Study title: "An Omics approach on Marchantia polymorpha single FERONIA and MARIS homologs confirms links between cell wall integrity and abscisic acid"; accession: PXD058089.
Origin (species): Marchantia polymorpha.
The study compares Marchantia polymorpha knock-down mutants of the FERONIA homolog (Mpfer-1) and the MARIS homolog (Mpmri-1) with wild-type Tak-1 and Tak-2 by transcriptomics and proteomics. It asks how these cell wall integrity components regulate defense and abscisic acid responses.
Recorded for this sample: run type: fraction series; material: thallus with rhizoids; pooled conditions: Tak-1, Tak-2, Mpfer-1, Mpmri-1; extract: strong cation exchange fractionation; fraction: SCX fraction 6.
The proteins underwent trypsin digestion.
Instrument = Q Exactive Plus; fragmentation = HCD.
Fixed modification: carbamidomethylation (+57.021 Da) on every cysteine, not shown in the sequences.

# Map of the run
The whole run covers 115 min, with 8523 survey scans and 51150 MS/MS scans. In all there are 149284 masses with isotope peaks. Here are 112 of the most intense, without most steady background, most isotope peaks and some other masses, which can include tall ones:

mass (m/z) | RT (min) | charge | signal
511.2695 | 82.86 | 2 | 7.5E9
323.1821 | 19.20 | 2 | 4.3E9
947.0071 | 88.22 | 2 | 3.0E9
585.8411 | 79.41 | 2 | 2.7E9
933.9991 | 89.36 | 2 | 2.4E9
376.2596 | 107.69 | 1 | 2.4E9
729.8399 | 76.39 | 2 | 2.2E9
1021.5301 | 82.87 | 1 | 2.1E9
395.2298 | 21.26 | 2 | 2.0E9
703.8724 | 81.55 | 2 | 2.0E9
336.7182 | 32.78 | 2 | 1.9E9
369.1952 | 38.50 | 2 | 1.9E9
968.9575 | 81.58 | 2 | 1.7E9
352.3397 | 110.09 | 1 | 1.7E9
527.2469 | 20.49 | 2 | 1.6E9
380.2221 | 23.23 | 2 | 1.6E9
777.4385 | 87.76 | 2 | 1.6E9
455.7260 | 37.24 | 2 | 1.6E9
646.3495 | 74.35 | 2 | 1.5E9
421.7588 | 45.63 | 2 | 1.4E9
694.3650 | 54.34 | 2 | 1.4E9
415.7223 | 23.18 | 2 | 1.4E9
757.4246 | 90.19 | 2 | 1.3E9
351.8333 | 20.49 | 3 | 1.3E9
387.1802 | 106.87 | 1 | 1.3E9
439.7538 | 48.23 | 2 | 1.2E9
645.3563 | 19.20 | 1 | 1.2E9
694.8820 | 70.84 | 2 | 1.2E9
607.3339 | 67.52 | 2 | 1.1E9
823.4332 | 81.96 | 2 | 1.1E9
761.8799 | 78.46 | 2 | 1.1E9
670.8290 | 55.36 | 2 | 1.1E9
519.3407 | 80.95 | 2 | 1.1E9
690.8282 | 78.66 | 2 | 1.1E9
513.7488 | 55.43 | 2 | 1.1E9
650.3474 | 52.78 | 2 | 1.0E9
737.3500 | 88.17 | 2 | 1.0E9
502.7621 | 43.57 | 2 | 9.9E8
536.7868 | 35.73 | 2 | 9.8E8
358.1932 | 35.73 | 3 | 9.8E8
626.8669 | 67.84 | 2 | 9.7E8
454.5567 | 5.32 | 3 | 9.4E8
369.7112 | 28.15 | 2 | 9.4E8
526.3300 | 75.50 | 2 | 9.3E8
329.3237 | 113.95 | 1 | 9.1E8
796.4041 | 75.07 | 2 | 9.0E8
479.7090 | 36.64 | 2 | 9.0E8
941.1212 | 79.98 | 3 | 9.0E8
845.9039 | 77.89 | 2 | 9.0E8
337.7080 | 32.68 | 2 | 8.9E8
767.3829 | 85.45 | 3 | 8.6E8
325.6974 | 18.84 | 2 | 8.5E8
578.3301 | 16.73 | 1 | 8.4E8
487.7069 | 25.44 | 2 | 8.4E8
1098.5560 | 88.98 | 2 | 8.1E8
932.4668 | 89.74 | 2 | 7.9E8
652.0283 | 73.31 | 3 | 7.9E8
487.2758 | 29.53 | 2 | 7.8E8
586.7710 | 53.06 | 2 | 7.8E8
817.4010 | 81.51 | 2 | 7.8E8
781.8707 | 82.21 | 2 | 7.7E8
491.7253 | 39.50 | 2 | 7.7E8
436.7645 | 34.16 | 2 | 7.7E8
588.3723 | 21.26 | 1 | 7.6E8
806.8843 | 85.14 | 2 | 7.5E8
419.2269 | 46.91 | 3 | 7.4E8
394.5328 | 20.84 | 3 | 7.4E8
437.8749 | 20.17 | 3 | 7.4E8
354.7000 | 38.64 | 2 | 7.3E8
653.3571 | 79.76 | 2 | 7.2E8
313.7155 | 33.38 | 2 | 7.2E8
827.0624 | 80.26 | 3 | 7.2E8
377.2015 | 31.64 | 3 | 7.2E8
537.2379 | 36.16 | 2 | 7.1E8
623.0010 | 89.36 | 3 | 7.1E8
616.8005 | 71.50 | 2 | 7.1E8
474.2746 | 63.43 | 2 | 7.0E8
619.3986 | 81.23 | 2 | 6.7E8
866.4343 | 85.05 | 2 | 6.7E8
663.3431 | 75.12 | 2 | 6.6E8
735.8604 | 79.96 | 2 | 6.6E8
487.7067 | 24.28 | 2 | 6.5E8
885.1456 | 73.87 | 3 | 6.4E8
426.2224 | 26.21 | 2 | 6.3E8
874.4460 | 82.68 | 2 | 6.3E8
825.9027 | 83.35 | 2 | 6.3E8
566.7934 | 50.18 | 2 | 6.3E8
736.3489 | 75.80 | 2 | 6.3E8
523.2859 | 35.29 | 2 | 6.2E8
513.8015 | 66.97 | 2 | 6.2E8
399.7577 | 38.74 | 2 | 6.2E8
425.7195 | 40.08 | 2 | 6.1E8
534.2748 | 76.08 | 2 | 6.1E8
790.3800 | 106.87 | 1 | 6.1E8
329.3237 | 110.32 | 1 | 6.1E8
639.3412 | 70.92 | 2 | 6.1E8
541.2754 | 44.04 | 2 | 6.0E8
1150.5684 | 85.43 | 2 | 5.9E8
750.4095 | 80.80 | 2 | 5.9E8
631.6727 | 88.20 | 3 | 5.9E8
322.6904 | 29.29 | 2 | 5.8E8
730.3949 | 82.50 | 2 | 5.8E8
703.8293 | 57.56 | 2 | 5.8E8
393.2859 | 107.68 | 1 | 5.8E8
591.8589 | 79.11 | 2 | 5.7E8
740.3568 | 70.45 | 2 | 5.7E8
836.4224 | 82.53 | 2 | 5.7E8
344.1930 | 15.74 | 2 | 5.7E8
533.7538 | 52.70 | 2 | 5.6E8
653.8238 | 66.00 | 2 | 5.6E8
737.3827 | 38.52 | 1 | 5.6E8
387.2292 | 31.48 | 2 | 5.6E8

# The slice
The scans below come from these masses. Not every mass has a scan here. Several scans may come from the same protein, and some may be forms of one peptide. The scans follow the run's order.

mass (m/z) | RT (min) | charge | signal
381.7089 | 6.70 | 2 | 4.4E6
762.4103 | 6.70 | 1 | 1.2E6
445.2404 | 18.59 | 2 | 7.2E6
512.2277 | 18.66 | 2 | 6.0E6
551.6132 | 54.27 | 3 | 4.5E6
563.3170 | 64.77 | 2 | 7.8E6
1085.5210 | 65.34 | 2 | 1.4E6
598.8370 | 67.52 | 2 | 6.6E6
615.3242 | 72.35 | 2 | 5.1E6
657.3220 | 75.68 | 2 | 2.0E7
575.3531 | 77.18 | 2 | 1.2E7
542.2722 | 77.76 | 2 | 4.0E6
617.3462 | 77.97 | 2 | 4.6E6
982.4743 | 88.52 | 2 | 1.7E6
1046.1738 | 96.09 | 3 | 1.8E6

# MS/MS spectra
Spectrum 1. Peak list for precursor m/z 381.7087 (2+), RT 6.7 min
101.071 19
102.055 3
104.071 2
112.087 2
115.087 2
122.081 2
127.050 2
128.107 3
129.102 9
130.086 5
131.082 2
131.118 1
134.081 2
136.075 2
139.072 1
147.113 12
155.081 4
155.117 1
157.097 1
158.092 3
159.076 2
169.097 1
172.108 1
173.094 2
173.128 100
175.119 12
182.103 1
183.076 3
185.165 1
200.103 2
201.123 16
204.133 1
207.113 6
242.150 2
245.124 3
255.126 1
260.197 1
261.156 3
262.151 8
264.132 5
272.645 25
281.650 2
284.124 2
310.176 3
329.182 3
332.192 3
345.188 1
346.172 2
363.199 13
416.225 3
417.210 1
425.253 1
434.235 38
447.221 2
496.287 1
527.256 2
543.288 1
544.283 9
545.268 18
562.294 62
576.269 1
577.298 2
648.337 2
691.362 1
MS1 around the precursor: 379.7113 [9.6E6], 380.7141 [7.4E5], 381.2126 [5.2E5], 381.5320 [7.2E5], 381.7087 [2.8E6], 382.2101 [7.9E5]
Call: SLQATSR
Est. probability: 99%
From: Pro-apoptotic serine protease NMA111 (Mp_7g12640, A0AAF6BYU9)
Labelled peaks: immonium Q = 101.071, immonium R-NH3 = 112.087, y1-NH3+ = 158.092, internal QA-CO = 172.108, a2+ = 173.128, y1+ = 175.119, internal QA = 200.103, b2+ = 201.123, internal LQ = 242.150, y2-NH3+ = 245.124, y2+ = 262.151, y5-H2O++ = 272.645, y5++ = 281.650, b3+ = 329.182, y3-H2O+ = 345.188, y3-NH3+ = 346.172, y3+ = 363.199, y4-H2O+ = 416.225, y4-NH3+ = 417.210, y4+ = 434.235, y5-H2O+ = 544.283, y5-NH3+ = 545.268, y5+ = 562.294
Probable co-eluting peptide: GKAPAAAEDAGGK/3 at m/z 381.53, with y1+ = 147.113, y2+ = 204.133, y3+ = 261.156, y4+ = 332.192, b5+ = 425.253, y5+ = 447.221, b6+ = 496.287

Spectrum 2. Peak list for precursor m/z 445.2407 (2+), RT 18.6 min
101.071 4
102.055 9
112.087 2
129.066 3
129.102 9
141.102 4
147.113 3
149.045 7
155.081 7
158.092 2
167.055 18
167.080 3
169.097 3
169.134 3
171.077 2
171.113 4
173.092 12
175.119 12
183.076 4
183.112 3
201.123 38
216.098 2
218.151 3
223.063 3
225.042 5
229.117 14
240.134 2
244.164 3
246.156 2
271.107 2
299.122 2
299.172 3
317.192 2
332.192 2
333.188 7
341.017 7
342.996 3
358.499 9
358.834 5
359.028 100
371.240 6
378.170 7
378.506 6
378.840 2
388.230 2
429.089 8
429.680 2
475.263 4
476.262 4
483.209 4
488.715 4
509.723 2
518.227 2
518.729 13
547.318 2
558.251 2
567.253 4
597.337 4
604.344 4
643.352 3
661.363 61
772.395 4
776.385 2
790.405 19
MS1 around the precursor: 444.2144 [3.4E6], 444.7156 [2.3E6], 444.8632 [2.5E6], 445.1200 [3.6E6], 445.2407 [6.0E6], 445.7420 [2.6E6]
Call: VEGGTLSAR
Est. probability: 99%
From: Pro-apoptotic serine protease NMA111 (Mp_7g12640, A0AAF6BYU9)
Labelled peaks: immonium E = 102.055, immonium R-NH3 = 112.087, y1-NH3+ = 158.092, y1+ = 175.119, a2+ = 201.123, internal GGT = 216.098, b2+ = 229.117, y2+ = 246.156, y3+ = 333.188, y5+ = 547.318, y6+ = 604.344, y7-H2O+ = 643.352, y7+ = 661.363, y8-H2O+ = 772.395, y8+ = 790.405

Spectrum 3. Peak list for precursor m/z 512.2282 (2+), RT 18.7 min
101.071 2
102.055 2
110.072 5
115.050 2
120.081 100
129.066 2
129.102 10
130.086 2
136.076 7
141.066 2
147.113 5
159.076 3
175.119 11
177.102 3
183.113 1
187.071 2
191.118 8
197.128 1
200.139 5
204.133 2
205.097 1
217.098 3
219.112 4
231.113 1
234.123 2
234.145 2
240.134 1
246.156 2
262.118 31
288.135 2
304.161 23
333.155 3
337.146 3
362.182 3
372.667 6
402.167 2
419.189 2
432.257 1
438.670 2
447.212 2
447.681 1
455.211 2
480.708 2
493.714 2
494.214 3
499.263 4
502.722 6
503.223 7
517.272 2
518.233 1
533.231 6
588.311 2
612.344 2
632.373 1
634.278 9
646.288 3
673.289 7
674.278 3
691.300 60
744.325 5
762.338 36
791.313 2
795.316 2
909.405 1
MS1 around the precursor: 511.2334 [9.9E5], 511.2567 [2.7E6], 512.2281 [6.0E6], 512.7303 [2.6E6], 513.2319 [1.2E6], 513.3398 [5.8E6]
Call: GGFAGTNDER
Est. probability: 99%
From: AAA+ ATPase domain-containing protein (Mp_3g02030, A0AAF6AWH5)
Labelled peaks: internal AG-CO = 101.071, immonium E = 102.055, b2+ = 115.050, immonium F = 120.081, internal AG = 129.066, internal GT-H2O = 141.066, internal GT = 159.076, y1+ = 175.119, internal GF-CO = 177.102, internal FA-CO = 191.118, internal GF = 205.097, internal FA = 219.112, a3+ = 234.123, b3+ = 262.118, y2+ = 304.161, b4+ = 333.155, y6-H2O++ = 337.146, y7-H2O++ = 372.667, y3+ = 419.189, y8++ = 455.211, precursor-H2O++ = 503.223, y4+ = 533.231, y5+ = 634.278, y6-H2O+ = 673.289, y6-NH3+ = 674.278, y6+ = 691.300, y7-H2O+ = 744.325, y7+ = 762.338, y8+ = 909.405

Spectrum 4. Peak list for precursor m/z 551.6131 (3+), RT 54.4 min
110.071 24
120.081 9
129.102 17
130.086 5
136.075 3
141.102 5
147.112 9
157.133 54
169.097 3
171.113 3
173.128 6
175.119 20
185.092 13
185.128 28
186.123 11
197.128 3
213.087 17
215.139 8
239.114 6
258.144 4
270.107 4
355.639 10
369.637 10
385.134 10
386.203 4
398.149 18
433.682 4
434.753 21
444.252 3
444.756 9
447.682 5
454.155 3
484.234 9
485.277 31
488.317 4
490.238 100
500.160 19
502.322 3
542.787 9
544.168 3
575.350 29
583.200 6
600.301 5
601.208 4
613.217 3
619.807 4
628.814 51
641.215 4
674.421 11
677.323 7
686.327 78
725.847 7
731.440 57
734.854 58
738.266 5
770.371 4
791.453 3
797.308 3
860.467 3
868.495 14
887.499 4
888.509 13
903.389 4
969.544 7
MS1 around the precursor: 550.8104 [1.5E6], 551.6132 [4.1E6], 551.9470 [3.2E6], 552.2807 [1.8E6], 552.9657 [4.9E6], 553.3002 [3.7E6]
Call: LAPDGDDTHGVSTLVR
Est. probability: 99%
From: non-specific serine/threonine protein kinase (AXG93_2190s1300, A0A176WGF7)
Labelled peaks: immonium H = 110.071, internal AP-CO = 141.102, a2+ = 157.133, internal AP = 169.097, y1+ = 175.119, internal PD-CO = 185.092, b2+ = 185.128, internal TL-H2O = 197.128, internal PD = 213.087, internal TL = 215.139, internal TH = 239.114, internal PDG = 270.107, internal PDGD = 385.134, y8++ = 434.753, y9++ = 485.277, y4+ = 488.317, y14+++ = 490.238, internal PDGDD = 500.160, y10++ = 542.787, y5+ = 575.350, y11++ = 600.301, internal PDGDDT = 601.208, y12-H2O++ = 619.807, y12++ = 628.814, y6+ = 674.421, y13-H2O++ = 677.323, y13++ = 686.327, y14-H2O++ = 725.847, y7+ = 731.440, y14++ = 734.854, y15++ = 770.371, y8+ = 868.495, y9+ = 969.544

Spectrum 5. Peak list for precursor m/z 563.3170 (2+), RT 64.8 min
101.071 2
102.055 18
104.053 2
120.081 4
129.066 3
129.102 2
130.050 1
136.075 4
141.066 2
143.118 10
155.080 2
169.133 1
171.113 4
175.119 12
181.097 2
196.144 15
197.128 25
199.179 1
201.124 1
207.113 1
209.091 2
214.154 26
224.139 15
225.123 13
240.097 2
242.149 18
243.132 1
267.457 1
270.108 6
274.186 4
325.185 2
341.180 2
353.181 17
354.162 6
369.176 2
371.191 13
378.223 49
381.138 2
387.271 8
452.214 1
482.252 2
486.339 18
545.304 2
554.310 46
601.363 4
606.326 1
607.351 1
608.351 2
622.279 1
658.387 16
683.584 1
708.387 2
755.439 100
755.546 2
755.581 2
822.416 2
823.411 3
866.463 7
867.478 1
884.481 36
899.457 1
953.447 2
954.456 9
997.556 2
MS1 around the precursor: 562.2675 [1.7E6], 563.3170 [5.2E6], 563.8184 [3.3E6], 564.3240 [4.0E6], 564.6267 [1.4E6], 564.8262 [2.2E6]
Call: QLEPGDVLVR
Est. probability: 99%
From: Pro-apoptotic serine protease NMA111 (Mp_7g12640, A0AAF6BYU9)
Labelled peaks: a1+ = 101.071, immonium E = 102.055, internal PG = 155.080, y1+ = 175.119, a2+ = 214.154, b2-H2O+ = 224.139, b2-NH3+ = 225.123, b2+ = 242.149, internal LE = 243.132, internal PGD = 270.108, y2+ = 274.186, b3-H2O+ = 353.181, b3-NH3+ = 354.162, internal PGDV = 369.176, b3+ = 371.191, y7++ = 378.223, y3+ = 387.271, y4+ = 486.339, precursor-H2O++ = 554.310, y5+ = 601.363, b6-H2O+ = 622.279, y6+ = 658.387, y7+ = 755.439, y8-H2O+ = 866.463, y8+ = 884.481, y9+ = 997.556

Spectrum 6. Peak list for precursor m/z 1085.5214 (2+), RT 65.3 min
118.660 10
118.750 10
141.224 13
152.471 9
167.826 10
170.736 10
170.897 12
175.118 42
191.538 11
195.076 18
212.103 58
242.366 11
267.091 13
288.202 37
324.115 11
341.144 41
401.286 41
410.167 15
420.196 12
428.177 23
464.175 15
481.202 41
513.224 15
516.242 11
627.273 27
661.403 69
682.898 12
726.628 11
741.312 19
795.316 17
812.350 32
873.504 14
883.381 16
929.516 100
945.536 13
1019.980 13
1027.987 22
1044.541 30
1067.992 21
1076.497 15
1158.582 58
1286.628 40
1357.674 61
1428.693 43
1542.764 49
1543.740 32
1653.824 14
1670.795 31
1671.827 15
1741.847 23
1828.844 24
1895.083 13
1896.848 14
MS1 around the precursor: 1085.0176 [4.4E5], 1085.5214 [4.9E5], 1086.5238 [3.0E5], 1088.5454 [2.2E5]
Call: NPESAQNAAQNDGPNPYLLR at M+1
Est. probability: 99%
From: Senescence domain-containing protein (AXG93_2062s1380, A0A176VEW2)
Labelled peaks: y1+ = 175.118, b2-NH3+ = 195.076, b2+ = 212.103, y2+ = 288.202, b3-NH3+ = 324.115, b3+ = 341.144, y3+ = 401.286, b4-H2O+ = 410.167, b4+ = 428.177, b5-H2O+ = 481.202, internal PESAQ = 513.224, b6+ = 627.273, y5+ = 661.403, b7+ = 741.312, b8-NH3+ = 795.316, b8+ = 812.350, b9+ = 883.381, y8+ = 929.516, y19++ = 1027.987, y9+ = 1044.541, precursor-NH3++ = 1076.497, y10+ = 1158.582, y11+ = 1286.628, y12+ = 1357.674, y14+ = 1542.764, y15+ = 1670.795, y16+ = 1741.847

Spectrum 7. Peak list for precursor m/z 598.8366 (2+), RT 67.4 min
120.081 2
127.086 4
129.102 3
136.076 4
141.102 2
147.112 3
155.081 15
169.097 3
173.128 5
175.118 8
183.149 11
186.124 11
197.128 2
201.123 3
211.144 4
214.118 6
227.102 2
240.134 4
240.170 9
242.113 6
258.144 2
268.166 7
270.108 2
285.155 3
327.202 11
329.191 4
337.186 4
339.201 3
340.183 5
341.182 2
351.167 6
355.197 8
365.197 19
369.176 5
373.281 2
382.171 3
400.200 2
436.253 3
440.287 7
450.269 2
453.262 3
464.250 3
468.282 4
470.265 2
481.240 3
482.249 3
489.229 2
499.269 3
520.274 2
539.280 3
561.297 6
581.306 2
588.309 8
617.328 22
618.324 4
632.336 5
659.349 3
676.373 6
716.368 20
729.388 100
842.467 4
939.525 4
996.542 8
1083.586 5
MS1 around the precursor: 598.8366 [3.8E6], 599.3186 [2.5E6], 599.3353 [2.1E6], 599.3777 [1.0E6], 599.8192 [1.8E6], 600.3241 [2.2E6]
Call: LSGPIPASLADR
Est. probability: 99%
From: non-specific serine/threonine protein kinase (AXG93_2190s1300, A0A176WGF7)
Labelled peaks: internal GP-CO = 127.086, internal PA-CO = 141.102, internal GP = 155.081, internal PA = 169.097, a2+ = 173.128, y1+ = 175.118, internal PI-CO = 183.149, b2+ = 201.123, internal PI = 211.144, b3-H2O+ = 240.134, internal SGP = 242.113, b3+ = 258.144, internal GPI = 268.166, a4+ = 327.202, b4-H2O+ = 337.186, b4+ = 355.197, y7++ = 365.197, a5+ = 440.287, b5-H2O+ = 450.269, b5+ = 468.282, y9++ = 470.265, y5+ = 561.297, y6+ = 632.336, y7+ = 729.388, y8+ = 842.467, y9+ = 939.525, y10+ = 996.542, y11+ = 1083.586

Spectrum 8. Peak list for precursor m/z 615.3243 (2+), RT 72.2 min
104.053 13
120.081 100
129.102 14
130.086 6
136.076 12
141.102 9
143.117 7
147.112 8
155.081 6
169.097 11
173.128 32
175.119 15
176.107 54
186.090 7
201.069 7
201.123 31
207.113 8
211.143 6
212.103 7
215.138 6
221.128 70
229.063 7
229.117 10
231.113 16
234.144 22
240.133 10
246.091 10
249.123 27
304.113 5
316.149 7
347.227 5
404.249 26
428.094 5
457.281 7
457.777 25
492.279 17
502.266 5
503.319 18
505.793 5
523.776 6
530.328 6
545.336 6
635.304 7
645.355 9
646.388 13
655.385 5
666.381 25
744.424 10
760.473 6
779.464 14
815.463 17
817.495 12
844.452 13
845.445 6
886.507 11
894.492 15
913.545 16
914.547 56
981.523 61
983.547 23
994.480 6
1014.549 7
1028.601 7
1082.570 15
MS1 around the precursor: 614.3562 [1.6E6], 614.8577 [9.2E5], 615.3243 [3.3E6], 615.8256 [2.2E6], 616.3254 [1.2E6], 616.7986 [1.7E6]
Call: FTSDLYVGISK
Est. probability: 99%
From: EF-hand domain-containing protein (AXG93_3415s1070, A0A176WEJ5)
Labelled peaks: immonium F = 120.081, y1-H2O+ = 129.102, y1-NH3+ = 130.086, immonium Y = 136.076, y1+ = 147.112, internal IS-CO = 173.128, internal IS = 201.123, a2+ = 221.128, internal DL = 229.117, b2-H2O+ = 231.113, y2+ = 234.144, b2+ = 249.123, internal TSD = 304.113, internal SDL = 316.149, y3+ = 347.227, y4+ = 404.249, y5+ = 503.319, y6+ = 666.381, y7+ = 779.464, y8+ = 894.492, y9+ = 981.523, y10+ = 1082.570

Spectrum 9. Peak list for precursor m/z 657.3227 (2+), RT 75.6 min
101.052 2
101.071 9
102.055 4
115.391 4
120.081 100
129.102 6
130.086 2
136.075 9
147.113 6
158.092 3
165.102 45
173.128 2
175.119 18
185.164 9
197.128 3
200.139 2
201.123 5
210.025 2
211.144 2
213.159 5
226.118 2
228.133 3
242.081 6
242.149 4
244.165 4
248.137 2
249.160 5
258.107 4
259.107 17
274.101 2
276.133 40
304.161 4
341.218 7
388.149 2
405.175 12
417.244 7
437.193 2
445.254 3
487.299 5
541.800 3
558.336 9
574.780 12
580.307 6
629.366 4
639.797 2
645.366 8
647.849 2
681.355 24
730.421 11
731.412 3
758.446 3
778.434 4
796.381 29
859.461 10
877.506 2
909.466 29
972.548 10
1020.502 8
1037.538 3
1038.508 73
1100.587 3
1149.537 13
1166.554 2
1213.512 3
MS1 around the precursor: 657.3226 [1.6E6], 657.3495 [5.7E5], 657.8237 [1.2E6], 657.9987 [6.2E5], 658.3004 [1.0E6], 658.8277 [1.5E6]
Call: FQELDTYLER
Est. probability: 99%
From: Senescence domain-containing protein (AXG93_2062s1380, A0A176VEW2)
Labelled peaks: immonium Q = 101.071, immonium E = 102.055, immonium F = 120.081, immonium Y = 136.075, y1-NH3+ = 158.092, y1+ = 175.119, a2+ = 248.137, internal QE = 258.107, b2-NH3+ = 259.107, b2+ = 276.133, y2+ = 304.161, b3-NH3+ = 388.149, b3+ = 405.175, y3+ = 417.244, y9-H2O++ = 574.780, y4+ = 580.307, y5+ = 681.355, y6+ = 796.381, y7+ = 909.466, y8-H2O+ = 1020.502, y8+ = 1038.508, y9-NH3+ = 1149.537

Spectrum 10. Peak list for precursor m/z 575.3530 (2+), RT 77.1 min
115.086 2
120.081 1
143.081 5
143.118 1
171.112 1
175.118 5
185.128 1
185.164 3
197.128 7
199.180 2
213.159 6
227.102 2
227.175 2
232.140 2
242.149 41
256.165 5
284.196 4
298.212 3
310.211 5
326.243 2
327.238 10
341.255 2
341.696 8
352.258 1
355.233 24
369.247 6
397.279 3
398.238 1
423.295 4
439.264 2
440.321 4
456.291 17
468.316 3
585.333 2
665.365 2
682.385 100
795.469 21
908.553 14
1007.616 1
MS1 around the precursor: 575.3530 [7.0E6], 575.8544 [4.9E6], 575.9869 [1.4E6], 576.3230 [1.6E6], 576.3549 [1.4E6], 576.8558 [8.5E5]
Call: AAVLLPEPALR
Est. probability: 99%
From: Pro-apoptotic serine protease NMA111 (Mp_7g12640, A0AAF6BYU9)
Labelled peaks: a2+ = 115.086, b2+ = 143.081, internal AV-CO = 143.118, internal AV = 171.112, y1+ = 175.118, internal AL = 185.128, internal VL-CO = 185.164, internal LL-CO = 199.180, internal VL = 213.159, internal PE = 227.102, internal LL = 227.175, b3+ = 242.149, internal AVL = 284.196, internal VLL = 326.243, a4+ = 327.238, y6++ = 341.696, b4+ = 355.233, internal AVLL = 397.279, y7++ = 398.238, internal VLLP = 423.295, y4-NH3+ = 439.264, a5+ = 440.321, y4+ = 456.291, b5+ = 468.316, y5+ = 585.333, y6-NH3+ = 665.365, y6+ = 682.385, y7+ = 795.469, y8+ = 908.553, y9+ = 1007.616

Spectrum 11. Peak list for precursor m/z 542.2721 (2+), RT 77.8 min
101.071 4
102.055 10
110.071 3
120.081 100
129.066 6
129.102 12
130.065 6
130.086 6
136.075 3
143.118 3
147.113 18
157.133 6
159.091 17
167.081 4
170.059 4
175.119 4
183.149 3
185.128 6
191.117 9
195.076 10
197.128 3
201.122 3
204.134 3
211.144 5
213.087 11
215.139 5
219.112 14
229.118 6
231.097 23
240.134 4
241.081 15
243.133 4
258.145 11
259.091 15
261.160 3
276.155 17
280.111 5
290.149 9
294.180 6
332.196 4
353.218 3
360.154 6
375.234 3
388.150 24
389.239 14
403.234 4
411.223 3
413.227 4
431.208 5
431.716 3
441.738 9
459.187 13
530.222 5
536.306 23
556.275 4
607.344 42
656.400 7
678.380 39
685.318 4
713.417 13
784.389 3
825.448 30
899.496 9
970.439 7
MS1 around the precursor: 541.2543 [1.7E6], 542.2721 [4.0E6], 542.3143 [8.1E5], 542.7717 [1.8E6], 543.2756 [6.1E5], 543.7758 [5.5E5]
Call: EEFAAFLEK
Est. probability: 99%
From: EF-hand domain-containing protein (AXG93_3415s1070, A0A176WEJ5)
Labelled peaks: a1+ = 102.055, immonium F = 120.081, y1-H2O+ = 129.102, y1-NH3+ = 130.086, y1+ = 147.113, internal FA-CO = 191.117, internal LE-CO = 215.139, internal FA = 219.112, a2+ = 231.097, b2-H2O+ = 241.081, internal LE = 243.133, y2-H2O+ = 258.145, b2+ = 259.091, internal FL = 261.160, y2+ = 276.155, internal FAA = 290.149, internal AFL = 332.196, b3-H2O+ = 388.150, y3+ = 389.239, internal AAFL = 403.234, y7++ = 413.227, b4-H2O+ = 459.187, b5-H2O+ = 530.222, y4+ = 536.306, y5+ = 607.344, y6+ = 678.380, y7+ = 825.448

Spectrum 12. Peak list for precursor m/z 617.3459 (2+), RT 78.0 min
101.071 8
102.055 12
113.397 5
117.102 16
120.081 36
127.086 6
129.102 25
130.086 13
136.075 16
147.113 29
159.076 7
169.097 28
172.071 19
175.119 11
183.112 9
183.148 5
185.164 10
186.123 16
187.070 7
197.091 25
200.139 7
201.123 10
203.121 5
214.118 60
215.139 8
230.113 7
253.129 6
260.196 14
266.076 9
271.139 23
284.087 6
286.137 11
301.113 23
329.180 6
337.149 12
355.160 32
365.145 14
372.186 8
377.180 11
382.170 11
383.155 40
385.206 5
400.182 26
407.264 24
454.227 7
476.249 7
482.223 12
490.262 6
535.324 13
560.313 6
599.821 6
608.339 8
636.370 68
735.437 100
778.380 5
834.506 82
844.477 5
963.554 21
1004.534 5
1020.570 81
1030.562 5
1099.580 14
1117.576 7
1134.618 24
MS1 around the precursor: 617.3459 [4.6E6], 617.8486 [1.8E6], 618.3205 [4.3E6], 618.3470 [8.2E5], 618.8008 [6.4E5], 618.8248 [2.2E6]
Call: VNGEVVTQFLK
Est. probability: 99%
From: Pro-apoptotic serine protease NMA111 (Mp_7g12640, A0AAF6BYU9)
Labelled peaks: immonium Q = 101.071, immonium E = 102.055, immonium F = 120.081, y1-H2O+ = 129.102, y1-NH3+ = 130.086, y1+ = 147.113, internal GE-CO = 159.076, internal NG = 172.071, internal VT-H2O = 183.112, a2+ = 186.123, internal GE = 187.070, b2-NH3+ = 197.091, internal VT = 201.123, b2+ = 214.118, internal TQ = 230.113, b3-H2O+ = 253.129, y2+ = 260.196, b3+ = 271.139, internal GEV = 286.137, internal NGE = 301.113, internal VTQ = 329.180, a4+ = 372.186, internal TQF = 377.180, b4-H2O+ = 382.170, b4-NH3+ = 383.155, internal GEVV = 385.206, b4+ = 400.182, y3+ = 407.264, internal VTQF = 476.249, b5-NH3+ = 482.223, internal TQFL = 490.262, y4+ = 535.324, precursor-H2O++ = 608.339, y5+ = 636.370, y6+ = 735.437, y7+ = 834.506, y8+ = 963.554, y9+ = 1020.570, y10-NH3+ = 1117.576, y10+ = 1134.618

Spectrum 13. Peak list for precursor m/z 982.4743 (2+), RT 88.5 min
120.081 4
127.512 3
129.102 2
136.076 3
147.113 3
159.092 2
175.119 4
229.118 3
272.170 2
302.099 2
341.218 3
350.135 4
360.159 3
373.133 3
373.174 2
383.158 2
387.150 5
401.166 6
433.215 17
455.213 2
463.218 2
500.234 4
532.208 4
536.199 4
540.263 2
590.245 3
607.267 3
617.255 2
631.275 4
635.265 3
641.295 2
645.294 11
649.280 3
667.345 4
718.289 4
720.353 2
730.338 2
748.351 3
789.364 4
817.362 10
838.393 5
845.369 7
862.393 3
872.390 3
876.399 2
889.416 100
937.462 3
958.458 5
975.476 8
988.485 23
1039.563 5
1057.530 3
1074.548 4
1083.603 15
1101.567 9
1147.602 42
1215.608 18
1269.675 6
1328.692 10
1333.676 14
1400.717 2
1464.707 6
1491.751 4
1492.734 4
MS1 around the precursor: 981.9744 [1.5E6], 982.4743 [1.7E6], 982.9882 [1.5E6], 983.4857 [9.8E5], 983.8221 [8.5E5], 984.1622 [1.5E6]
Call: VGEDAYLNLVPFPDGSNR at M+1
Est. probability: 90%
From: Glucose/Sorbosone dehydrogenase domain-containing protein (AXG93_4201s1130, A0A176WCE2)
Labelled peaks: immonium F = 120.081, a2+ = 129.102, immonium Y = 136.076, y1+ = 175.119, internal GED = 302.099, internal LNL = 341.218, internal DAY = 350.135, internal GEDA = 373.133, a4+ = 373.174, b4-H2O+ = 383.158, b4+ = 401.166, y4+ = 433.215, internal DAYL = 463.218, b6-H2O+ = 617.255, b6+ = 635.265, y6+ = 645.294, a7+ = 720.353, b7-H2O+ = 730.338, b7+ = 748.351, b8-NH3+ = 845.369, b8+ = 862.393, y8-NH3+ = 872.390, y8+ = 889.416, b9-NH3+ = 958.458, b9+ = 975.476, y9+ = 988.485, b10+ = 1074.548, y10+ = 1101.567, y11+ = 1215.608, y12+ = 1328.692, y13+ = 1491.751

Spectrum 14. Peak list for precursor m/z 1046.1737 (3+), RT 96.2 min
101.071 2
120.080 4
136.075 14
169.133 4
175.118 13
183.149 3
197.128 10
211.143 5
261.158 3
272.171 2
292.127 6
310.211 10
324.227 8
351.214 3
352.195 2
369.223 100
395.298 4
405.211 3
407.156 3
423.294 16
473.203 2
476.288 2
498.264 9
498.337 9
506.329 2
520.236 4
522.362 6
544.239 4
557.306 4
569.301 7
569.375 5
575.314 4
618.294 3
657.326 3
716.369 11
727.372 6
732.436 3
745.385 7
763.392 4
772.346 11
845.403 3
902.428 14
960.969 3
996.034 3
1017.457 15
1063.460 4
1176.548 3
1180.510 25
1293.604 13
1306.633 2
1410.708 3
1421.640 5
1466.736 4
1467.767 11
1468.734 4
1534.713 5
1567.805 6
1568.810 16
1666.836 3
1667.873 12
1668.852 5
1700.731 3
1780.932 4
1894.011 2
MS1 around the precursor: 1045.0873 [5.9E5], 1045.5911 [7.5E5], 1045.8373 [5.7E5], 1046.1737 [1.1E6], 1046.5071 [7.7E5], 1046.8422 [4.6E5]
Call: none found
Part of the spectrum fits: VPIIVTGNDFSTLYAPLIR/2 at m/z 1045.09, with y1+ = 175.118, b2+ = 197.128, b3+ = 310.211, b4+ = 423.294, y4+ = 498.337, b5+ = 522.362, y5+ = 569.375, y6+ = 732.436, y14+ = 1567.805

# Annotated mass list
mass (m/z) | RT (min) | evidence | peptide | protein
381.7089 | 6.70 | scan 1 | SLQATSR | Pro-apoptotic serine protease NMA111 (A0AAF6BYU9)
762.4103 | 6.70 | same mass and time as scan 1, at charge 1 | SLQATSR | Pro-apoptotic serine protease NMA111 (A0AAF6BYU9)
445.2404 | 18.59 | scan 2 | VEGGTLSAR | Pro-apoptotic serine protease NMA111 (A0AAF6BYU9)
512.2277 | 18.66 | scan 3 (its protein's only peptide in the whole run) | GGFAGTNDER | AAA+ ATPase domain-containing protein (A0AAF6AWH5) (rests on one peptide)
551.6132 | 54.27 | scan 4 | LAPDGDDTHGVSTLVR | non-specific serine/threonine protein kinase (A0A176WGF7)
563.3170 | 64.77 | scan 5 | QLEPGDVLVR | Pro-apoptotic serine protease NMA111 (A0AAF6BYU9)
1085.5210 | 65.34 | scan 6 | NPESAQNAAQNDGPNPYLLR at M+1 | Senescence domain-containing protein (A0A176VEW2)
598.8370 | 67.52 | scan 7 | LSGPIPASLADR | non-specific serine/threonine protein kinase (A0A176WGF7)
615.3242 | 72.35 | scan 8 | FTSDLYVGISK | EF-hand domain-containing protein (A0A176WEJ5)
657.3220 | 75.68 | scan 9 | FQELDTYLER | Senescence domain-containing protein (A0A176VEW2)
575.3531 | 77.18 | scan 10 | AAVLLPEPALR | Pro-apoptotic serine protease NMA111 (A0AAF6BYU9)
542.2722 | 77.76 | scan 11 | EEFAAFLEK | EF-hand domain-containing protein (A0A176WEJ5)
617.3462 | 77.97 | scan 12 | VNGEVVTQFLK | Pro-apoptotic serine protease NMA111 (A0AAF6BYU9)
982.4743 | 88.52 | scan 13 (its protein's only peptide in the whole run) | VGEDAYLNLVPFPDGSNR at M+1 | Glucose/Sorbosone dehydrogenase domain-containing protein (A0A176WCE2) (rests on one peptide)
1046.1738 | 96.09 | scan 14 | unassigned | -

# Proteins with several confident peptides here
- Scans 1, 2, 5, 10 and 12: 5 peptides of Pro-apoptotic serine protease NMA111 (Mp_7g12640, A0AAF6BYU9). These scans cover residues 313-333, 602-610, 736-746 and 759-765 of its 1172 residues.
- Scans 4 and 7: 2 peptides of non-specific serine/threonine protein kinase (AXG93_2190s1300, A0A176WGF7). These scans cover residues 517-528 and 805-820 of its 1014 residues.
- Scans 6 and 9: 2 peptides of Senescence domain-containing protein (AXG93_2062s1380, A0A176VEW2). These scans cover residues 47-66 and 236-245 of its 519 residues.
- Scans 8 and 11: 2 peptides of EF-hand domain-containing protein (AXG93_3415s1070, A0A176WEJ5). These scans cover residues 233-252 of its 308 residues.